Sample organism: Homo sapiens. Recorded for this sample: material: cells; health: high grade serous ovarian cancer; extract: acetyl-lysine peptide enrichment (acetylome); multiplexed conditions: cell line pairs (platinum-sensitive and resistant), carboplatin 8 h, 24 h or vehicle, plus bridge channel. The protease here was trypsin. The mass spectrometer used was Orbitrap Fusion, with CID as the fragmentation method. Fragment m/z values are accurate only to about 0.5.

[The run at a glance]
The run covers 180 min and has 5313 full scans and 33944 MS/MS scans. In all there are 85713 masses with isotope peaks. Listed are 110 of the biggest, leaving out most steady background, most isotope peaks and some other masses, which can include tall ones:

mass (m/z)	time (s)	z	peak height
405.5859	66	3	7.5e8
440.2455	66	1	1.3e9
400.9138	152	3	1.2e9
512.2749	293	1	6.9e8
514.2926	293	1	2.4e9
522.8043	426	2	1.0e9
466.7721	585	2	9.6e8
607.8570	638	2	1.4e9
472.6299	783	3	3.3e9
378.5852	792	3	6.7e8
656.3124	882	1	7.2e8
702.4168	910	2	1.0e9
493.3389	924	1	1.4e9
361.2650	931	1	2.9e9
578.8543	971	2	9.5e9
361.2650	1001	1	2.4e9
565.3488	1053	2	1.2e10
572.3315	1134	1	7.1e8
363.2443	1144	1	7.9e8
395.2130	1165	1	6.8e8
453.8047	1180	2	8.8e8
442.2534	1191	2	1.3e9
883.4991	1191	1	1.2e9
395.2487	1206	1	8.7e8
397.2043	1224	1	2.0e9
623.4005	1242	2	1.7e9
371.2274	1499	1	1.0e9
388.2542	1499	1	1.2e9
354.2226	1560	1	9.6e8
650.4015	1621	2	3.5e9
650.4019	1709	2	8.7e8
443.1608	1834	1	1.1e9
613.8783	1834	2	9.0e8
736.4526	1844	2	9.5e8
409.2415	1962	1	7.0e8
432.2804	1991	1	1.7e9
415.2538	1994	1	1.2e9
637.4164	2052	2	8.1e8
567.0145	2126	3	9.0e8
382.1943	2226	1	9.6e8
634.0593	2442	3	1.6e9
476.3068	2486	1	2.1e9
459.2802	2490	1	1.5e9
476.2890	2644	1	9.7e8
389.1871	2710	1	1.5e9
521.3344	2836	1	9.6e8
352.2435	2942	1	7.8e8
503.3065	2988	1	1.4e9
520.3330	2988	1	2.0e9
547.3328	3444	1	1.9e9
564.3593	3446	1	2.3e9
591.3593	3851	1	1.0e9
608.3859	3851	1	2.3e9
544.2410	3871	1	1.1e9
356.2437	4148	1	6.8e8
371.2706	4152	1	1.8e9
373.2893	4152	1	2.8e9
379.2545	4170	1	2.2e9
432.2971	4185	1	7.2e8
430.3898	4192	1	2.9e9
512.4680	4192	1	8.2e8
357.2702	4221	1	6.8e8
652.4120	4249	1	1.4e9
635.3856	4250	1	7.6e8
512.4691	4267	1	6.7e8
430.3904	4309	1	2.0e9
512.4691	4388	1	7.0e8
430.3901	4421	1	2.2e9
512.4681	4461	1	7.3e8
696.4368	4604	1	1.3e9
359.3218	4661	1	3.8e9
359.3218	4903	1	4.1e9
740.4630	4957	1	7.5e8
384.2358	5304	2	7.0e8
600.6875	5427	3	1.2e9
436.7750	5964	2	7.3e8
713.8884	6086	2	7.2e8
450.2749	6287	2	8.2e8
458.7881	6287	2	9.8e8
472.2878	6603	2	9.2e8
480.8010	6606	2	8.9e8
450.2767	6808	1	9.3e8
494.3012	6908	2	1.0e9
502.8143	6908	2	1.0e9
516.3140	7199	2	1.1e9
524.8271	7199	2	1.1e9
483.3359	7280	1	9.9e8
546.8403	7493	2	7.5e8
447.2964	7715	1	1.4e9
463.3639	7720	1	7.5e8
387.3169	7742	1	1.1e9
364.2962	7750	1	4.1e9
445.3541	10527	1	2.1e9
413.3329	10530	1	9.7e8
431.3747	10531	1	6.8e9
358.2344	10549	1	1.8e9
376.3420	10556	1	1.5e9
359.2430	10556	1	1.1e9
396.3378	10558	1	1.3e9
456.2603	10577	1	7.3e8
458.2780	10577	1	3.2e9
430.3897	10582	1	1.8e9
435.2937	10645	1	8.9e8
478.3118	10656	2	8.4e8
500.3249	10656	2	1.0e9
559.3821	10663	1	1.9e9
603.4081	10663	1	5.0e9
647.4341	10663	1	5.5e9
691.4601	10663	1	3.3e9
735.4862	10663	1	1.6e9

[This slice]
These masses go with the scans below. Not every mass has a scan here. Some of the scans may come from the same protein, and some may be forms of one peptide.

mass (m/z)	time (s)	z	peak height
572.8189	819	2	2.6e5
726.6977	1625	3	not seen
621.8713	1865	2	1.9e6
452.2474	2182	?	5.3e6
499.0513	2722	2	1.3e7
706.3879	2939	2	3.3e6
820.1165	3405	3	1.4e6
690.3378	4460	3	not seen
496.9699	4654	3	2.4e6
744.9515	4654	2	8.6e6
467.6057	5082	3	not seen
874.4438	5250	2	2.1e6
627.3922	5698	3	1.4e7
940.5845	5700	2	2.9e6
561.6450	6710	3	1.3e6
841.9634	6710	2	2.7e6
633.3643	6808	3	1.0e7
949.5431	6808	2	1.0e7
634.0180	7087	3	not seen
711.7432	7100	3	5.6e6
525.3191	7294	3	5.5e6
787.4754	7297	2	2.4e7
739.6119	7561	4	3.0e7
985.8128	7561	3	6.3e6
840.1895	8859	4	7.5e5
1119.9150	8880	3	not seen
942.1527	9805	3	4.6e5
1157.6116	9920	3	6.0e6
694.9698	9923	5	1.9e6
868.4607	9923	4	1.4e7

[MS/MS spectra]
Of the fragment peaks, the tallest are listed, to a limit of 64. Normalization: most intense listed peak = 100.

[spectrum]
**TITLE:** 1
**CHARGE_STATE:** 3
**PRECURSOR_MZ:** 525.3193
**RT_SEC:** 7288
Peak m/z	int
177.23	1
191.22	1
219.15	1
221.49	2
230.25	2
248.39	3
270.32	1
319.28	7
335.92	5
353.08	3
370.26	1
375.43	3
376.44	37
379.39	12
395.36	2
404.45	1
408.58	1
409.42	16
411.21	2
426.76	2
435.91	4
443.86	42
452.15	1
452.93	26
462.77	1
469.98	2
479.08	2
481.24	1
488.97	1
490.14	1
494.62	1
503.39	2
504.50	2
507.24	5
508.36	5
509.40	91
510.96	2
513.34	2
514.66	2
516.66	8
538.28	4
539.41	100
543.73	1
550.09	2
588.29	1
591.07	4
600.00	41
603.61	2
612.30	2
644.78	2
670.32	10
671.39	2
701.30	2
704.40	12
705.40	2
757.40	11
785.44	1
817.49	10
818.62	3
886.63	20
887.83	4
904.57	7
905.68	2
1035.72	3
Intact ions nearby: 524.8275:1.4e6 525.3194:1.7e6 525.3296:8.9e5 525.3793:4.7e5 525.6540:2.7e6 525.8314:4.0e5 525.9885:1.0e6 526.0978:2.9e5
First choice: (tmt)-TIFIISMYK(tmt) (99%)
Source protein: Interleukin-18 (IL18, Q14116)
Fragment assignments:
335.92 y3 2+
376.44 y1
379.39 y4 2+
409.42 b5 2+
426.76 y5-H2O 2+
435.91 y5 2+
443.86 b6-H2O 2+
452.93 b6 2+
509.40 b7-H2O 2+
539.41 y2
600.00 b8 2+
670.32 y3
671.39 y3 iso1
704.40 b4
705.40 b4 iso1
757.40 y4
817.49 b5
818.62 b5 iso1
886.63 b6-H2O
904.57 b6
905.68 b6 iso1
1035.72 b7

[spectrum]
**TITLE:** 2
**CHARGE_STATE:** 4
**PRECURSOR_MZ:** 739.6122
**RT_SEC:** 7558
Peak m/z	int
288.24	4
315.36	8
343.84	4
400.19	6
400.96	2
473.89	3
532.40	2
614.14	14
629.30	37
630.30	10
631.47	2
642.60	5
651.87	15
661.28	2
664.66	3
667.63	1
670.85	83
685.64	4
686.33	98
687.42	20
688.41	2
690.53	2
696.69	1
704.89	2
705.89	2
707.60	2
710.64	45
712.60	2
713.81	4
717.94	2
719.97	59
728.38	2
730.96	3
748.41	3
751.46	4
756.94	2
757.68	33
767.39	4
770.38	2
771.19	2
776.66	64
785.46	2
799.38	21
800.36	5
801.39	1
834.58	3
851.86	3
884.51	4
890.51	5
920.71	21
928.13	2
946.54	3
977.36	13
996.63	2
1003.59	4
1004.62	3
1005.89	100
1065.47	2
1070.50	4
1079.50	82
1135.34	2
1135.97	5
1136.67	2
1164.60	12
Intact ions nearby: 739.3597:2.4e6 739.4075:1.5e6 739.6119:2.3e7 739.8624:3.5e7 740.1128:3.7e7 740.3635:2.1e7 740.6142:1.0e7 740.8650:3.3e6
First choice: (tmt)-YSHDFNFHINYGDLGFLGPEDLR (99%)
Source protein: Hypoxia up-regulated protein 1 (HYOU1, Q9Y4L1)
Fragment assignments:
288.24 y2
315.36 y5 2+
343.84 y6 2+
400.19 y7 2+
473.89 y8 2+
614.14 b13 3+
629.30 y5
630.30 y5 iso1
651.87 b14 3+
670.85 b15 3+
686.33 y6
687.42 y6 iso1
719.97 b16 3+
757.68 b17 3+
776.66 b18 3+
799.38 y7
800.36 y7 iso1
834.58 b11 2+
920.71 b13 2+
946.54 y8
977.36 b14 2+
996.63 b15-H2O 2+
1003.59 y9
1004.62 y9 iso1
1005.89 b15 2+
1079.50 b16 2+

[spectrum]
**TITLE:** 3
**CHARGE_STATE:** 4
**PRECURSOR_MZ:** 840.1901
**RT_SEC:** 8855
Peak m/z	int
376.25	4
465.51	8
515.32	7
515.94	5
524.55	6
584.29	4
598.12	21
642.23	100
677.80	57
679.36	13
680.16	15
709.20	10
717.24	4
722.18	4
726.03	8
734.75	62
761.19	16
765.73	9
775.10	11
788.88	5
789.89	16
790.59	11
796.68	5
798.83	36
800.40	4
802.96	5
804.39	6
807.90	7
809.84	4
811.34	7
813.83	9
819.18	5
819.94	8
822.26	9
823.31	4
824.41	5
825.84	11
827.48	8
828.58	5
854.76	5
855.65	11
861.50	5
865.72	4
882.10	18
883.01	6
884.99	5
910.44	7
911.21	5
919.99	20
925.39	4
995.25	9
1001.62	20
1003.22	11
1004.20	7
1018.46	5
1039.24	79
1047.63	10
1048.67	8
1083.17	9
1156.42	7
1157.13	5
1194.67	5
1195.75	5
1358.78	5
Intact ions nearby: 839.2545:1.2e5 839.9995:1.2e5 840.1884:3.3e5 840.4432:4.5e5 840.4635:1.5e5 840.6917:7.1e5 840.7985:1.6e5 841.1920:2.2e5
First choice: (tmt)-GLALNYSVFYYEIQNAPEQAC(cam)HLAK(tmt) (90%)
Source protein: 14-3-3 protein gamma (YWHAG, P61981)
Fragment assignments:
376.25 y1
584.29 b4
598.12 b9 2+
642.23 y9 2+
677.80 y10 2+
679.36 y4-H2O or b10 2+
734.75 y11 2+
761.19 b11 2+
789.89 y12-NH3 2+ or y12-H2O 2+
798.83 y12 2+
825.84 b12 2+
861.50 b6
882.10 b13 2+
1003.22 b15 2+
1047.63 b8
1048.67 b8 iso1
1194.67 b9
1195.75 b9 iso1

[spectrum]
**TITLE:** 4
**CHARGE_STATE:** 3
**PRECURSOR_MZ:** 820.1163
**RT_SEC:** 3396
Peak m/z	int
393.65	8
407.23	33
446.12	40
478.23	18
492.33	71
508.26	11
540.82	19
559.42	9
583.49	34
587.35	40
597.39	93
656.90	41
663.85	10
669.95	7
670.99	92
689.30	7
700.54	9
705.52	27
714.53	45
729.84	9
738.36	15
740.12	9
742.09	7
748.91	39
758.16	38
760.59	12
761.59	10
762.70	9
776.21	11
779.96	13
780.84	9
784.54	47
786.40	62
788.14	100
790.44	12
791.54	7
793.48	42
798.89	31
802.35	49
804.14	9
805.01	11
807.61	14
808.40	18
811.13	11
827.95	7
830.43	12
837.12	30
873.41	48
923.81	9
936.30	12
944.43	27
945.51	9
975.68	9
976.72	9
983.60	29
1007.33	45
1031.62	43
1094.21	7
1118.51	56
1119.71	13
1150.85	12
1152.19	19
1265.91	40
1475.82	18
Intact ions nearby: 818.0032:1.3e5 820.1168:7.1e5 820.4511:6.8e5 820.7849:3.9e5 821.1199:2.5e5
First choice: (tmt)-K(tmt)PEK(ac)PLFSSASPQDSSPR (99%)
Source protein: Nuclear factor 1 B-type (NFIB, O00712)
Fragment assignments:
393.65 y7 2+
407.23 b3 2+
446.12 y4
492.33 b4 2+
540.82 b5 2+
559.42 a1
587.35 b1
597.39 b6 2+
670.99 b7 2+
689.30 y6
714.53 b8 2+
738.36 y14 2+
748.91 b9-H2O 2+
758.16 b9 2+
784.54 b10-H2O 2+
786.40 y7
793.48 b10 2+
827.95 b11-H2O 2+
837.12 b11 2+
873.41 y8
936.30 y17 2+
944.43 y9
945.51 y9 iso1
983.60 b4
1007.33 b14 2+
1031.62 y10
1094.21 b16 2+
1118.51 y11
1475.82 y14

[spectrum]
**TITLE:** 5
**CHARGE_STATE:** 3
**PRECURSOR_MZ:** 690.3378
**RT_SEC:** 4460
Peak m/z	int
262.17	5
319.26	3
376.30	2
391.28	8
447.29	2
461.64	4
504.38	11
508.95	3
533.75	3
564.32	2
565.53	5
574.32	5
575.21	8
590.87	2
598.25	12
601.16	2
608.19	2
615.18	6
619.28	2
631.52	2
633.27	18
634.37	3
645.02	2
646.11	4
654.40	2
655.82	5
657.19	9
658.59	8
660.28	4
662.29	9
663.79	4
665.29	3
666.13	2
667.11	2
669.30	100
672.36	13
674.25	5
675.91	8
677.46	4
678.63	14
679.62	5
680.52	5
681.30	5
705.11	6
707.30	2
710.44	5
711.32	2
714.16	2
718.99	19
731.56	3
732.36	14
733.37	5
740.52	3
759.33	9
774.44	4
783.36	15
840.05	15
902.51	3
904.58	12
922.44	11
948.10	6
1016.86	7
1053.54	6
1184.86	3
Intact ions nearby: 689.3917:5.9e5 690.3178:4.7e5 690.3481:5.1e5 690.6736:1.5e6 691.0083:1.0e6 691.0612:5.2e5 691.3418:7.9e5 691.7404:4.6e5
First choice: (tmt)-DVDEAYMNK(ac)VELESR (99%)
Source protein: Keratin, type II cytoskeletal 8 (KRT8, P05787) (or a close relative)
Fragment assignments:
262.17 y2
391.28 y3
504.38 y4
508.95 y8 2+
574.32 y9 2+
575.21 b8-H2O 2+
633.27 y5
634.37 y5 iso1
655.82 y10 2+
669.30 b9 2+
718.99 b10 2+
732.36 y6
733.37 y6 iso1
759.33 b5
783.36 b11 2+
840.05 b12 2+
902.51 y7
904.58 b13 2+
922.44 b6
948.10 b14 2+
1053.54 b7

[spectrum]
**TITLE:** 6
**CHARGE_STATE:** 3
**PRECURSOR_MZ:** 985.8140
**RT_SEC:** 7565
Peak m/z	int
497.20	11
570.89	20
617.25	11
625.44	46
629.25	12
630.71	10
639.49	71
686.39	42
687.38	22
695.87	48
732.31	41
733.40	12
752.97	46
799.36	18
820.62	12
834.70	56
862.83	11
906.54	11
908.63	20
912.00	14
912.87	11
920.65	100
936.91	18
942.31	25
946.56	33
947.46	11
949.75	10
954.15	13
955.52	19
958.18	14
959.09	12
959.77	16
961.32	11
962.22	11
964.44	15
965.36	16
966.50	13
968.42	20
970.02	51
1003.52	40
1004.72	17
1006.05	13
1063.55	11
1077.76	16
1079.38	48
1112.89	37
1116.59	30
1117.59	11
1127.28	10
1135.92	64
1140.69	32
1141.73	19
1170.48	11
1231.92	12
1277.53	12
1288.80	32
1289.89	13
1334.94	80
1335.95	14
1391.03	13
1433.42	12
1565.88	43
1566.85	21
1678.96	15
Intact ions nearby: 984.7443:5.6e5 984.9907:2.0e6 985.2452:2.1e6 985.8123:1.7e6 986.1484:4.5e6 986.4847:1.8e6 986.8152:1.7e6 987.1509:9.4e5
Same neutral mass as scan 2, in a different charge state and at about the same time. The peaks in common include scan 2's b11 2+, b13 2+, b16 2+, y5, y6, y7, y8 and y9.
First choice: (tmt)-YSHDFNFHINYGDLGFLGPEDLR (99%)
Source protein: Hypoxia up-regulated protein 1 (HYOU1, Q9Y4L1)
Fragment assignments:
497.20 b6 2+
570.89 b7 2+
617.25 b3
629.25 y5
639.49 b8 2+
686.39 y6
687.38 y6 iso1
695.87 b9 2+
732.31 b4
733.40 b4 iso1
752.97 b10 2+
799.36 y7
834.70 b11 2+
862.83 b12 2+
908.63 y16 2+
920.65 b13 2+
946.56 y8
947.46 y8 iso1
1003.52 y9
1079.38 b16 2+
1112.89 y19 2+
1116.59 y10
1117.59 y10 iso1
1135.92 b17 2+
1140.69 b7
1141.73 b7 iso1
1170.48 y20 2+
1277.53 b8 or b20 2+
1288.80 y12
1289.89 y12 iso1
1334.94 b21 2+
1565.88 y14
1566.85 y14 iso1
1678.96 y15

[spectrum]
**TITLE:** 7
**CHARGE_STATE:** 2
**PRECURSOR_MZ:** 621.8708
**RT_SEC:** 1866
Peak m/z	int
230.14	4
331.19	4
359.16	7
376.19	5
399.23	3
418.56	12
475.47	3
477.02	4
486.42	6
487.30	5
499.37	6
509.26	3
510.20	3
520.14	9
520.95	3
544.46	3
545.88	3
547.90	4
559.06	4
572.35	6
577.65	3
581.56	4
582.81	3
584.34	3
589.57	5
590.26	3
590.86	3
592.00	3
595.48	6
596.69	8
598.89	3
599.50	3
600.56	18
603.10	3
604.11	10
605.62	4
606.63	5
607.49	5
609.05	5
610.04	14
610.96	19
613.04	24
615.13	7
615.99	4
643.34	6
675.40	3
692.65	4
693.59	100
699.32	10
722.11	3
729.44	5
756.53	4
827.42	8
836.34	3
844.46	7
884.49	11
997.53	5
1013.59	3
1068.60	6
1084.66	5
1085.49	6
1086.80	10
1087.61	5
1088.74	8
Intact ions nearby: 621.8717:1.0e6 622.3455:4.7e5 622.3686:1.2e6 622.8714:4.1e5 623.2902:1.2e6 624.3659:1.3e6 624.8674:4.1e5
First choice: (tmt)-EQLVQK(ac)AR (99%)
Source protein: 14-3-3 protein gamma (YWHAG, P61981)
Fragment assignments:
331.19 a1
359.16 b1
399.23 y3-NH3
572.35 a3
613.04 precursor-H2O 2+
643.34 y5
699.32 b4
827.42 b5
884.49 y7
997.53 b6
1068.60 b7

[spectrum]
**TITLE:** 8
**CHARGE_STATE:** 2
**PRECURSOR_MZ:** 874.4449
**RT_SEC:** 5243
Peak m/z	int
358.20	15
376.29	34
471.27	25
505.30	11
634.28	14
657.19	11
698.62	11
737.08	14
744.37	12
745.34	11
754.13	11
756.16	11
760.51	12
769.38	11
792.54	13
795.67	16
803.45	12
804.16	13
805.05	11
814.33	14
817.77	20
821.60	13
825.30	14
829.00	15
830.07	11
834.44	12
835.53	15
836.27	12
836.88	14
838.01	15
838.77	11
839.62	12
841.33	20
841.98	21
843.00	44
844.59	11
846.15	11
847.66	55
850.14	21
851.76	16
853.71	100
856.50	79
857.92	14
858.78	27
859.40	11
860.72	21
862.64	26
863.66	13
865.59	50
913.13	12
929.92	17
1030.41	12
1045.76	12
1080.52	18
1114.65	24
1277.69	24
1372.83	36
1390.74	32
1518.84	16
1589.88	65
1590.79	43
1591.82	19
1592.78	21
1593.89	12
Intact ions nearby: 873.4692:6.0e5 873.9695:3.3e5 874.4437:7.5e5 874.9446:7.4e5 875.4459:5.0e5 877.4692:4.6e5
First choice: unidentified

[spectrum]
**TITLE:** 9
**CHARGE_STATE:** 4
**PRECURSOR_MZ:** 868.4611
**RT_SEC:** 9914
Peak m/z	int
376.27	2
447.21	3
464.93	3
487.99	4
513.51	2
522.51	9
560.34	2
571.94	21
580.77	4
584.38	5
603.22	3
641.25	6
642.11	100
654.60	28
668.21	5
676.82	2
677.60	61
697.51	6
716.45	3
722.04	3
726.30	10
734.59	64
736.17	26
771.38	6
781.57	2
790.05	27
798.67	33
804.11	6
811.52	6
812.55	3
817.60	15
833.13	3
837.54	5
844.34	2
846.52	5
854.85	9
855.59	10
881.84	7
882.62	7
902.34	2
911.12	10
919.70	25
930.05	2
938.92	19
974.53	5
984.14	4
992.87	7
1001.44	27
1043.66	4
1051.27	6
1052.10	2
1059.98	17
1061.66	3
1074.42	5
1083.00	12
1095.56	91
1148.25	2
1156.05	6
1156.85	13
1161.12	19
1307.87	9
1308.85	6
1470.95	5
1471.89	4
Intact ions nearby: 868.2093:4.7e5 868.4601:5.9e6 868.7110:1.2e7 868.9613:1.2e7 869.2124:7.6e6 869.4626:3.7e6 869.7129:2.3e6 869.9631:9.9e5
Against scan 3, this peptide measures about 113.08 Da heavier. The peaks in common include scan 3's y1, y9 2+, y10 2+, y11 2+ and y12 2+. Shifted by that mass, divided by the ion's charge: scan 3's b6 to 974.53 (b7 here), b9 2+ to 654.60 (b10 2+ here), b11 2+ to 817.60 (b12 2+ here), b13 2+ to 938.92 (b14 2+ here), b15 2+ to 1059.98 (b16 2+ here).
First choice: (tmt)-LGLALNYSVFYYEIQNAPEQAC(cam)HLAK(tmt) (99%)
Source protein: 14-3-3 protein gamma (YWHAG, P61981)
Fragment assignments:
376.27 y1
447.21 y2
464.93 y6 2+
513.51 b3
560.34 y3
584.38 b4
642.11 y9 2+
654.60 b10 2+
677.60 y10 2+
734.59 y11 2+
736.17 b11 2+
798.67 y12 2+
811.52 b6
812.55 b6 iso1
817.60 b12 2+
854.85 y13 2+
919.70 y14 2+
938.92 b14 2+
974.53 b7
1001.44 y15 2+
1059.98 b16 2+
1061.66 b8
1083.00 y16 2+
1095.56 b17 2+
1156.05 y17 2+
1307.87 b21 2+ or b10

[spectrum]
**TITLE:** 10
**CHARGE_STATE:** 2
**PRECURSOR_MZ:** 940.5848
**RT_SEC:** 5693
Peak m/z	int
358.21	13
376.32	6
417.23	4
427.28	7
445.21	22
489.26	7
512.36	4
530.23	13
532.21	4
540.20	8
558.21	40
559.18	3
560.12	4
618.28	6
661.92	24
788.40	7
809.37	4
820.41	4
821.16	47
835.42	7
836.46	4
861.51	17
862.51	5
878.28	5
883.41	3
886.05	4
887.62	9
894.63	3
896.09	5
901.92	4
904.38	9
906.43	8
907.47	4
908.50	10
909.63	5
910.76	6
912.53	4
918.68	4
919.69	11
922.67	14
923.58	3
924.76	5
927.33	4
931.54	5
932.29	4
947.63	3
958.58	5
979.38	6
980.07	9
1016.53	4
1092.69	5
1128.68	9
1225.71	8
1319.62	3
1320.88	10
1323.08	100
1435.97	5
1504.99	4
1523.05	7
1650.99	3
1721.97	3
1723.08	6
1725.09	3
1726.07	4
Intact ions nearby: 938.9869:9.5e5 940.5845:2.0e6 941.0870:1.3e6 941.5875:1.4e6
First choice: (tmt)-QSLPPGLAVK(ac)ELK(tmt) (99%)
Source protein: Large ribosomal subunit protein eL38 (RPL38, P63173)
Fragment assignments:
358.21 b1
376.32 y1
417.23 a2
427.28 b2-H2O
445.21 b2
489.26 y2
530.23 a3
540.20 b3-H2O
558.21 b3
559.18 b3 iso1
618.28 y3
661.92 y10 2+
788.40 y4
809.37 b6
887.62 y5
904.38 b7-H2O
922.67 b7
923.58 b7 iso1
931.54 precursor-H2O 2+
958.58 y6
1092.69 b9
1128.68 y8
1225.71 y9
1323.08 y10
1435.97 y11
1523.05 y12

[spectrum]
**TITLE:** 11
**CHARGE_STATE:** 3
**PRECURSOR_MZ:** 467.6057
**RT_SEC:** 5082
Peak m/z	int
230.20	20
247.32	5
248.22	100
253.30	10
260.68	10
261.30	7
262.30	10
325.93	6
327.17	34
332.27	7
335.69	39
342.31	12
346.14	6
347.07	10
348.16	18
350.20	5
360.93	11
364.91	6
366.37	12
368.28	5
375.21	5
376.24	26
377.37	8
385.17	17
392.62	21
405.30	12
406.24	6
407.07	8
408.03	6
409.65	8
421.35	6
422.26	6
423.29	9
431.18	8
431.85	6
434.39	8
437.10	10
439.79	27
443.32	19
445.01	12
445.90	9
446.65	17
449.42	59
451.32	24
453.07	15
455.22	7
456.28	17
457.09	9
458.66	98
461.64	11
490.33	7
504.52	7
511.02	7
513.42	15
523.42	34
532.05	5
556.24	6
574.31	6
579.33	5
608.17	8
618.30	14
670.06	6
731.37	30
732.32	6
First choice: (tmt)-ASVMLFM(ox)K(tmt) (70%) or (tmt)-LLDC(cam)FFK(tmt) (15%)
Source protein: Glutaredoxin-3 (GLRX3, O76003), if the peptide is right
Fragment assignments (best match):
262.30 y2 2+
335.69 y3 2+
366.37 b5 2+
376.24 y1
377.37 y1 iso1
439.79 b6 2+
461.64 precursor-H2O 3+
513.42 b7 2+
523.42 y2
618.30 b4
731.37 b5
732.32 b5 iso1

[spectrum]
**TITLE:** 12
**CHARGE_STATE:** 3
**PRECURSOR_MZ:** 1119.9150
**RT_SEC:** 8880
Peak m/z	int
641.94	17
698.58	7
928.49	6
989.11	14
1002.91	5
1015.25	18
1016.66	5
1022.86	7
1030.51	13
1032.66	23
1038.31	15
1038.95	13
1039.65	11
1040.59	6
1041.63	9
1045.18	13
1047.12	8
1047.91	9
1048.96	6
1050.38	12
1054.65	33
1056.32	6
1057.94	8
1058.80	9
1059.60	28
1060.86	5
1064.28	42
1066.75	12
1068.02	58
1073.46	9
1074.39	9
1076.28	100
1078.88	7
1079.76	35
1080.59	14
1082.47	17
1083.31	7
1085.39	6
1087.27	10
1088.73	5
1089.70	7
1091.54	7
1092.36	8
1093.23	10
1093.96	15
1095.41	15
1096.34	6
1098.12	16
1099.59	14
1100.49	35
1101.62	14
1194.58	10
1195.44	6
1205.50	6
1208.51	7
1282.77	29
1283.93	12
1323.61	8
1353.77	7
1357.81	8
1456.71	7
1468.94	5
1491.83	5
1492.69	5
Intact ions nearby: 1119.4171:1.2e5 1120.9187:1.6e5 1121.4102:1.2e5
Compared with scan 9, the neutral mass is about 113.09 Da lighter. Shared peaks include scan 9's y9 2+. Moved by the same mass, divided by the ion's charge: that scan's b6 to 698.58 (b5 here), b17 2+ to 1038.95 (b16 2+ here).
First choice: (tmt)-GLALNYSVFYYEIQNAPEQAC(cam)HLAK(tmt) (90%)
Source protein: 14-3-3 protein gamma (YWHAG, P61981)
Fragment assignments:
641.94 y9 2+
698.58 b5
928.49 y6
1030.51 b8-NH3
1038.95 b16 2+
1039.65 y7-NH3
1040.59 y7-NH3 iso1
1082.47 y16 2+
1087.27 b17 2+
1194.58 b9
1195.44 b9 iso1
1205.50 y18 2+
1282.77 y9
1283.93 y9 iso1
1353.77 y10
1357.81 b10
1491.83 b24 2+

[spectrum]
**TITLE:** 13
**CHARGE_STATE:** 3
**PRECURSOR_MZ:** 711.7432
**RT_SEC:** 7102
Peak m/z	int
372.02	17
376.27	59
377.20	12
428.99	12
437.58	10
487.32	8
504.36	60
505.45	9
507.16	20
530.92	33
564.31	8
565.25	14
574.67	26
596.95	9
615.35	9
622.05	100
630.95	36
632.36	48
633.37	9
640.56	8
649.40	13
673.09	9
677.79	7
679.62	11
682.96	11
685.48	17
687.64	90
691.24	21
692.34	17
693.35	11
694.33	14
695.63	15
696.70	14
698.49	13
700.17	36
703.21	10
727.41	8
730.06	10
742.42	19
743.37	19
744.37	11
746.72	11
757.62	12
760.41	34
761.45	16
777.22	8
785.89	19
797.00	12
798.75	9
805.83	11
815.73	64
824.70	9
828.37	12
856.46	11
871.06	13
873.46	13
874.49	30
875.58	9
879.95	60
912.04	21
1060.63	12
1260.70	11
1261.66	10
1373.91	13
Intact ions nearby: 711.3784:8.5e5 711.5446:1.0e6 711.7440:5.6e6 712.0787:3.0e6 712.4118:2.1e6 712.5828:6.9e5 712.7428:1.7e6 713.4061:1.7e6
First choice: (tmt)-MLETK(ac)WSLLQQQK(tmt) (99%)
Source protein: Keratin, type II cytoskeletal 8 (KRT8, P05787) (or a close relative)
Fragment assignments:
376.27 y1
377.20 y1 iso1
487.32 y2-NH3
504.36 y2
505.45 y2 iso1
530.92 b6 2+
565.25 b7-H2O 2+
615.35 y3-NH3
622.05 b8-H2O 2+ or y8-NH3 2+
632.36 y3
633.37 y3 iso1
687.64 b9 2+
742.42 y4-H2O or b10-H2O 2+
760.41 y4
761.45 y4 iso1
815.73 b11 2+
856.46 b5-H2O or y5-NH3
873.46 y5
874.49 b5
875.58 b5 iso1
879.95 b12 2+
1060.63 b6
1260.70 b8
1261.66 b8 iso1
1373.91 b9

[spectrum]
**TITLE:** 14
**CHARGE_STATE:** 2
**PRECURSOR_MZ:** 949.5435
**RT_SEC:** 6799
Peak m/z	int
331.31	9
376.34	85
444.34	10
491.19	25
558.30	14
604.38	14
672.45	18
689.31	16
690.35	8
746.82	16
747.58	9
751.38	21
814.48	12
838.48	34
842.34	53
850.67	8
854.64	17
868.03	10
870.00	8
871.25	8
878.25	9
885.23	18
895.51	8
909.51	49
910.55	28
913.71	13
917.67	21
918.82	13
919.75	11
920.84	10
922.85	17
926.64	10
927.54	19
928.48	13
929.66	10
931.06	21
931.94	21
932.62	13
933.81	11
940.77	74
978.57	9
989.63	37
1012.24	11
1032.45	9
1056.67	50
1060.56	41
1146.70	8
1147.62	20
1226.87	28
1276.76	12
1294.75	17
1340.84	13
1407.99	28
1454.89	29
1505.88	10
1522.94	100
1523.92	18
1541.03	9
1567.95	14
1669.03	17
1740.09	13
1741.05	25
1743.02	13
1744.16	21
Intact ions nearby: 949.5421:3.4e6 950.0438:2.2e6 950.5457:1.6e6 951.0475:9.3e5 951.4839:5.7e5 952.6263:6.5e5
First choice: (tmt)-TLNNK(ac)FASFIDK(tmt) (99%)
Source protein: Keratin, type II cytoskeletal 8 (KRT8, P05787) (or a close relative)
Fragment assignments:
331.31 b1
376.34 y1
444.34 b2
491.19 y2
558.30 b3
604.38 y3
672.45 b4
751.38 y4
814.48 a5
838.48 y5
842.34 b5
909.51 y6
910.55 y6 iso1
940.77 precursor-H2O 2+
989.63 b6
1056.67 y7
1060.56 b7
1147.62 b8
1226.87 y8
1276.76 b9-H2O
1294.75 b9
1340.84 y9
1407.99 b10
1454.89 y10
1505.88 b11-NH3
1522.94 b11
1523.92 b11 iso1
1567.95 y11

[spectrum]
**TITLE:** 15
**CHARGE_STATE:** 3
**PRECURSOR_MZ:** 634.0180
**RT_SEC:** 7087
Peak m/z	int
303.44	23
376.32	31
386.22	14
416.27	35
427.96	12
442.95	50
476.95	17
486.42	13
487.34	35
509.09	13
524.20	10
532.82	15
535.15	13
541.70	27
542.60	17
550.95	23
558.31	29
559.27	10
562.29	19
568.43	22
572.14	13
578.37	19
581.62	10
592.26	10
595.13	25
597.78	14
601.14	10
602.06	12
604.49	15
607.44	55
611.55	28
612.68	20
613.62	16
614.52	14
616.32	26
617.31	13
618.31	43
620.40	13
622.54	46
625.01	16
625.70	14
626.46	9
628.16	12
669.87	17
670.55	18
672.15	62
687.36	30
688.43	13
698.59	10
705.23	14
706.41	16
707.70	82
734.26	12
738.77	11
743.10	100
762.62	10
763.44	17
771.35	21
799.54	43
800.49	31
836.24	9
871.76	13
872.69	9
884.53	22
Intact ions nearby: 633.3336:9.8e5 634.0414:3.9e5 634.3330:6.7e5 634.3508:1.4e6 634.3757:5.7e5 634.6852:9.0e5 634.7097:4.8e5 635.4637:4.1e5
First choice: (tmt)-DANAK(ac)LSELEAALQR (99%)
Source protein: Keratin, type II cytoskeletal 8 (KRT8, P05787) (or a close relative)
Fragment assignments:
386.22 b5 2+
416.27 y3 or b2
442.95 b6 2+
486.42 b7 2+
487.34 y4
509.09 y9 2+
550.95 b8 2+
558.31 y5
559.27 y5 iso1
607.44 b9 2+
672.15 b10 2+
687.36 y6
688.43 y6 iso1
707.70 b11 2+
743.10 y13 2+ or b12 2+
771.35 b5
799.54 b13 2+
884.53 b6

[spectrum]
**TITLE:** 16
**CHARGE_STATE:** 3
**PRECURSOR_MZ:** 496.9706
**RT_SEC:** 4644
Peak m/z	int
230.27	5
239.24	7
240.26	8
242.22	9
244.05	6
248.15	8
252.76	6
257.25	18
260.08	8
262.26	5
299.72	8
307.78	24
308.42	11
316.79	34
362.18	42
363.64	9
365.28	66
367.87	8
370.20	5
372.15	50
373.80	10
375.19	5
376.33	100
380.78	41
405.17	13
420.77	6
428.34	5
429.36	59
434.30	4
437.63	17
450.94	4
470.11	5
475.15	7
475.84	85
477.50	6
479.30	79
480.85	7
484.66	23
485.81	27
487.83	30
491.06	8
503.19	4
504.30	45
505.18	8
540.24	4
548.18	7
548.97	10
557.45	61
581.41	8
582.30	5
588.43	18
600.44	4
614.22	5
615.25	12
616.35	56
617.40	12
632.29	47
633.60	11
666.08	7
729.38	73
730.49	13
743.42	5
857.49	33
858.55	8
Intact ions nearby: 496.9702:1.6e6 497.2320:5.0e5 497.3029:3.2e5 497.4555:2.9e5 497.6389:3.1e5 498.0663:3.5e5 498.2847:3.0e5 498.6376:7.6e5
Relative to scan 13, this peptide measures about 644.32 Da lighter. Recurring here: that scan's y1, y2 and y3. Shifted by that mass, divided by the ion's charge: that scan's b8 to 616.35 (b3 here), b9 to 729.38 (b4 here), b9 2+ to 365.28 (b4 2+ here), b12 2+ to 557.45 (b7 2+ here).
First choice: (tmt)-WSLLQQQK(tmt) (99%)
Source protein: Keratin, type II cytoskeletal 8 (KRT8, P05787) (or a close relative)
Fragment assignments:
316.79 y3 2+
365.28 b4 2+
376.33 y1
380.78 y4 2+
429.36 b5 2+
437.63 y5 2+
491.06 precursor-H2O 3+
503.19 b2
504.30 y2
505.18 y2 iso1
557.45 b7 2+
588.43 a3
615.25 y3-NH3
616.35 b3
617.40 b3 iso1
632.29 y3
729.38 b4
730.49 b4 iso1
743.42 y4-NH3
857.49 b5
858.55 b5 iso1

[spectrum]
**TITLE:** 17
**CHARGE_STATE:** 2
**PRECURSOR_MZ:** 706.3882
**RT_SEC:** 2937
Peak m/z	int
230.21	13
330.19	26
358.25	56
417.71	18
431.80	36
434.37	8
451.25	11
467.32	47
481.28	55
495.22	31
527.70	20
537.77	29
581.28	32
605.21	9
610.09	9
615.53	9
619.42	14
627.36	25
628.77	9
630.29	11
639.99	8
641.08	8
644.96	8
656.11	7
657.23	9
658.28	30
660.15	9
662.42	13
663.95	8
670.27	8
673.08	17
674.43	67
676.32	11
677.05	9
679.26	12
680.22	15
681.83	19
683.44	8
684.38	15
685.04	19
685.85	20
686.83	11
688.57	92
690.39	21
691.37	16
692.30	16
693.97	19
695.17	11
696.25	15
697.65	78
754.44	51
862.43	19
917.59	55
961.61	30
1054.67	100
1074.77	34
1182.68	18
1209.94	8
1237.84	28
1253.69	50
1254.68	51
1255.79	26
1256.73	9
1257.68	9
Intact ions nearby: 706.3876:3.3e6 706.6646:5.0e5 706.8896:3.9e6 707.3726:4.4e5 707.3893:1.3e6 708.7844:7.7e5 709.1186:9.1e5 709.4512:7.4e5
First choice: (tmt)-QHYGFVLYR (99%)
Source protein: Beta-galactosidase (GLB1, P16278)
Fragment assignments:
330.19 a1
358.25 b1
431.80 b5 2+
434.37 y3-NH3
451.25 y3
467.32 a2
481.28 b6 2+
495.22 b2
630.29 a3
658.28 b3
754.44 y6
862.43 b5
917.59 y7
961.61 b6
1054.67 y8
1074.77 b7
1209.94 a8
1237.84 b8

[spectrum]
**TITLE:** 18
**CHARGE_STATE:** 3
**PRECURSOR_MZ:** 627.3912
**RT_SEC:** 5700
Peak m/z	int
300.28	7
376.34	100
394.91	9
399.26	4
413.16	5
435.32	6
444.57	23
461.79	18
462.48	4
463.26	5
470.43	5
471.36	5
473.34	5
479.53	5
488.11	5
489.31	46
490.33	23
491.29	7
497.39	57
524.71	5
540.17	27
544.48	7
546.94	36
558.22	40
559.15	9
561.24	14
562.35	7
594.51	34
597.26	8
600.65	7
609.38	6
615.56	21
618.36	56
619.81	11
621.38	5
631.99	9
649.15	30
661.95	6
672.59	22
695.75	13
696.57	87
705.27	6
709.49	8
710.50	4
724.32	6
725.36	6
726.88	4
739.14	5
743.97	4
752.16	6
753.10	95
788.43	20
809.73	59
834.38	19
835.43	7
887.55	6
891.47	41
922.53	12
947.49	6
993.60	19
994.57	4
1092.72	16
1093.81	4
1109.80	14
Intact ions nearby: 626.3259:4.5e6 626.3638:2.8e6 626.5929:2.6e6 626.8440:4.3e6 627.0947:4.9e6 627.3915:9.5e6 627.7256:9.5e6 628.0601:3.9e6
The same neutral mass as scan 10, at another charge and at about the same time. The peaks in common include that scan's b7, b9, y1, y2, y3, y4, y5 and y10 2+.
First choice: (tmt)-QSLPPGLAVK(ac)ELK(tmt) (99%)
Source protein: Large ribosomal subunit protein eL38 (RPL38, P63173)
Fragment assignments:
376.34 y1
394.91 y4 2+
444.57 y5 2+
461.79 b7 2+
489.31 y2
497.39 b8 2+
546.94 b9 2+
558.22 b3
559.15 b3 iso1
618.36 y3
631.99 b10 2+
661.95 y10 2+
696.57 b11 2+
709.49 y11-H2O 2+
753.10 b12 2+
788.43 y4
887.55 y5
922.53 b7
993.60 b8
994.57 b8 iso1
1092.72 b9
1093.81 b9 iso1

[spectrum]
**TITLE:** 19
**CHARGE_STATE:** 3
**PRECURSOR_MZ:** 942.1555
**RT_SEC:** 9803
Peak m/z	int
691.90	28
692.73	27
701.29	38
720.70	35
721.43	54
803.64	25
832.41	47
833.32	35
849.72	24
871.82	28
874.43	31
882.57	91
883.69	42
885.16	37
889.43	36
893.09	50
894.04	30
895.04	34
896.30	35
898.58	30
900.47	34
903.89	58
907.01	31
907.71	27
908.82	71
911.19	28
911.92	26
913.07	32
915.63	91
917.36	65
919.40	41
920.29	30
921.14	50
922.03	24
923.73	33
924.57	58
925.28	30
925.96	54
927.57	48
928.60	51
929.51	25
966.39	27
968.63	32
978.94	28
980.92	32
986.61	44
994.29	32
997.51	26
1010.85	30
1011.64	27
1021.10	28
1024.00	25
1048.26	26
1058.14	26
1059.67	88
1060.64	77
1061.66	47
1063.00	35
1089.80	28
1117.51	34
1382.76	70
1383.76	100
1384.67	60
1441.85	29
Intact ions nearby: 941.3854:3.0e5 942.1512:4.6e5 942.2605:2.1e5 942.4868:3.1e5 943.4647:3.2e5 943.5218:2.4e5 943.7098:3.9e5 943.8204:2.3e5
First choice: (tmt)-SDTPAMLNPANVPTHLMVLCCVLR (25%)
Source protein: Constitutive coactivator of PPAR-gamma-like protein 1 (FAM120A, Q9NZB2), if the peptide is right
Fragment assignments:
701.29 b5
832.41 b6
997.51 y18 2+
1010.85 b17 2+
1063.00 y19 2+

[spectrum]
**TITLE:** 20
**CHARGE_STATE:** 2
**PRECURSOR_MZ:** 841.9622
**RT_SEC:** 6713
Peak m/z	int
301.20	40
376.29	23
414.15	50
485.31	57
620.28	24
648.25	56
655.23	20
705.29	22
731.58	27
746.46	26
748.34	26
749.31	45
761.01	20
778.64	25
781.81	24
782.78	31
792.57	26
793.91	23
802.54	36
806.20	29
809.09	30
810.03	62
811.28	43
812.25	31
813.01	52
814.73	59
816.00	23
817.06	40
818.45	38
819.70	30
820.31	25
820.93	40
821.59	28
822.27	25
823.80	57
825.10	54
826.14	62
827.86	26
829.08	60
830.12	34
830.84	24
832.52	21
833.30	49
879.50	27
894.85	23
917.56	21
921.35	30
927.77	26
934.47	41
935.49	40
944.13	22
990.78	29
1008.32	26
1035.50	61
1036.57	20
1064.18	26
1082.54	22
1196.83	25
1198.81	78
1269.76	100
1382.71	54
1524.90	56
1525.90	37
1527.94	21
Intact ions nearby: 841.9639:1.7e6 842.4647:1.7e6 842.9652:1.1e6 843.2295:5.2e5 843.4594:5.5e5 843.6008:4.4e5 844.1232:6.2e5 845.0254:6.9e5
First choice: (tmt)-AIAYTWFNLQAR (99%)
Source protein: Nuclear factor 1 B-type (NFIB, O00712)
Fragment assignments:
301.20 b1
414.15 b2
485.31 b3
648.25 b4
748.34 y6
749.31 b5
833.30 precursor-H2O 2+
917.56 b6-H2O
934.47 y7
1035.50 y8
1036.57 y8 iso1
1082.54 b7
1269.76 y10
1382.71 y11

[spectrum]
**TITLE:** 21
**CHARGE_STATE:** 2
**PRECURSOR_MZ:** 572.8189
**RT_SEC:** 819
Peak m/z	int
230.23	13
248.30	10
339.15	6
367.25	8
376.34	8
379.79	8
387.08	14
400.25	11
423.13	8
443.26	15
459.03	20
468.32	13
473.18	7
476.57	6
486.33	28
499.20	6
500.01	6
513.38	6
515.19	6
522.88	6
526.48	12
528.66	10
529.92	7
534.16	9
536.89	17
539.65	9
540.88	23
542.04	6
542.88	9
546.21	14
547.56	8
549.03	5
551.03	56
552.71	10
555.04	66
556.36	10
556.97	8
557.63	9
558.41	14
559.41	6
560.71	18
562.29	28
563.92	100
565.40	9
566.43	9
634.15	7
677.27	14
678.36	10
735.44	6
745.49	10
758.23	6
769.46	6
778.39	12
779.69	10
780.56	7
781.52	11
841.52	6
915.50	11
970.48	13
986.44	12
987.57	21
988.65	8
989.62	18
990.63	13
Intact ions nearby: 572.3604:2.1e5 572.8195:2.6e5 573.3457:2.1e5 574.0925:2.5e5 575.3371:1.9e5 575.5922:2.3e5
First choice: (tmt)-HTPLYER (75%)
Source protein: Constitutive coactivator of PPAR-gamma-like protein 1 (FAM120A, Q9NZB2) (or a close relative), if the peptide is right
Fragment assignments:
367.25 b1
468.32 b2
562.29 y4-H2O
563.92 precursor-H2O 2+
565.40 b3
677.27 y5
778.39 y6
841.52 b5
970.48 b6

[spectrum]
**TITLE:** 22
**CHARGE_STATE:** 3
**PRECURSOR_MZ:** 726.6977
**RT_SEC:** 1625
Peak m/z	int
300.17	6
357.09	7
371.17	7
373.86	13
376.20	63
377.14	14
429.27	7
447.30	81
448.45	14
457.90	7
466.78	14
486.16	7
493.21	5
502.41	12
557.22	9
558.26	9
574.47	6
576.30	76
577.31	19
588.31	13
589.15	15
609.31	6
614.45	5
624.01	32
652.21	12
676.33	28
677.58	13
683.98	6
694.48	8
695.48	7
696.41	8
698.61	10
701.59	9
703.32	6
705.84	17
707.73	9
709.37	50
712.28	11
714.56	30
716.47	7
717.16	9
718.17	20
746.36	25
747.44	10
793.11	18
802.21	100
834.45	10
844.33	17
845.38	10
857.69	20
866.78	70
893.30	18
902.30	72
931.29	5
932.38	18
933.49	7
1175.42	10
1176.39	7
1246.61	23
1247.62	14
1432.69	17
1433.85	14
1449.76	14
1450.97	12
First choice: (tmt)-TEESPASDEAGEK(ac)EAK(tmt) (99%)
Source protein: Non-histone chromosomal protein HMG-14 (HMGN1, P05114)
Fragment assignments:
373.86 y4 2+
376.20 y1
377.14 y1 iso1
429.27 y2-H2O
447.30 y2
448.45 y2 iso1
502.41 y7 2+
576.30 y3
577.31 y3 iso1
588.31 b9 2+
589.15 b3
624.01 b10 2+
652.21 b11 2+
676.33 b4
694.48 y11-H2O 2+
703.32 y11 2+
707.73 b12-H2O 2+
717.16 b12 2+
746.36 y4
747.44 y4 iso1
802.21 b13 2+
844.33 b6
845.38 b6 iso1
866.78 b14 2+
902.30 b15 2+
931.29 b7
932.38 y6
933.49 y6 iso1
1175.42 b9
1176.39 b9 iso1
1246.61 b10
1432.69 b12
1433.85 b12 iso1

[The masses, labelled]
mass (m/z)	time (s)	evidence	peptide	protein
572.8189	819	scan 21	(tmt)-HTPLYER (uncertain)	FAM120A (or a close relative), if the peptide is right
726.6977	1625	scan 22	(tmt)-TEESPASDEAGEK(ac)EAK(tmt)	HMGN1
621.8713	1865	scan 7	(tmt)-EQLVQK(ac)AR	YWHAG
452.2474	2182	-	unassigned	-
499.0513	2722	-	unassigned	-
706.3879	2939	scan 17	(tmt)-QHYGFVLYR	GLB1
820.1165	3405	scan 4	(tmt)-K(tmt)PEK(ac)PLFSSASPQDSSPR	NFIB
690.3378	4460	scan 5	(tmt)-DVDEAYMNK(ac)VELESR	KRT8 (or a close relative)
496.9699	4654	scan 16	(tmt)-WSLLQQQK(tmt)	KRT8 (or a close relative)
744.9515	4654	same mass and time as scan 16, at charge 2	(tmt)-WSLLQQQK(tmt)	KRT8 (or a close relative)
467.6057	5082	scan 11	(tmt)-ASVMLFM(ox)K(tmt) (uncertain)	GLRX3, if the peptide is right
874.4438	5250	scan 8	unassigned	-
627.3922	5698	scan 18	(tmt)-QSLPPGLAVK(ac)ELK(tmt)	RPL38
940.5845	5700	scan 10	(tmt)-QSLPPGLAVK(ac)ELK(tmt)	RPL38
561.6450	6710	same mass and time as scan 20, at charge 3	(tmt)-AIAYTWFNLQAR	NFIB
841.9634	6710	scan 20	(tmt)-AIAYTWFNLQAR	NFIB
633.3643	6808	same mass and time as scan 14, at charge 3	(tmt)-TLNNK(ac)FASFIDK(tmt)	KRT8 (or a close relative)
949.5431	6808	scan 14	(tmt)-TLNNK(ac)FASFIDK(tmt)	KRT8 (or a close relative)
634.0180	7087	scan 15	(tmt)-DANAK(ac)LSELEAALQR	KRT8 (or a close relative)
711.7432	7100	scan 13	(tmt)-MLETK(ac)WSLLQQQK(tmt)	KRT8 (or a close relative)
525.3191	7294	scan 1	(tmt)-TIFIISMYK(tmt)	IL18
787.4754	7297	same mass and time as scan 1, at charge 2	(tmt)-TIFIISMYK(tmt)	IL18
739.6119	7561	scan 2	(tmt)-YSHDFNFHINYGDLGFLGPEDLR	HYOU1
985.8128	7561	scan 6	(tmt)-YSHDFNFHINYGDLGFLGPEDLR	HYOU1
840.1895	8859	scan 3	(tmt)-GLALNYSVFYYEIQNAPEQAC(cam)HLAK(tmt)	YWHAG
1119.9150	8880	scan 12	(tmt)-GLALNYSVFYYEIQNAPEQAC(cam)HLAK(tmt)	YWHAG
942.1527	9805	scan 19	(tmt)-SDTPAMLNPANVPTHLMVLCCVLR (only a guess)	FAM120A, if the peptide is right
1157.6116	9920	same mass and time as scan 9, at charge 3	(tmt)-LGLALNYSVFYYEIQNAPEQAC(cam)HLAK(tmt)	YWHAG
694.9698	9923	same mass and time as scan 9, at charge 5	(tmt)-LGLALNYSVFYYEIQNAPEQAC(cam)HLAK(tmt)	YWHAG
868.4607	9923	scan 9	(tmt)-LGLALNYSVFYYEIQNAPEQAC(cam)HLAK(tmt)	YWHAG

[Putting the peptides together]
- Scans 3, 7, 9 and 12: 3 peptides of 14-3-3 protein gamma (YWHAG, P61981). These scans cover residues 5-12 and 173-198 of its 247 residues.
- Scans 4 and 20: 2 peptides of Nuclear factor 1 B-type (NFIB, O00712). These scans cover residues 26-37 and 318-335 of its 420 residues.
- Scans 5, 13, 14, 15 and 16: 5 peptides of Keratin, type II cytoskeletal 8 (KRT8, P05787). These scans cover residues 97-108, 118-130, 199-213 and 348-362 of its 483 residues. 1 of the peptides could also come from a close relative.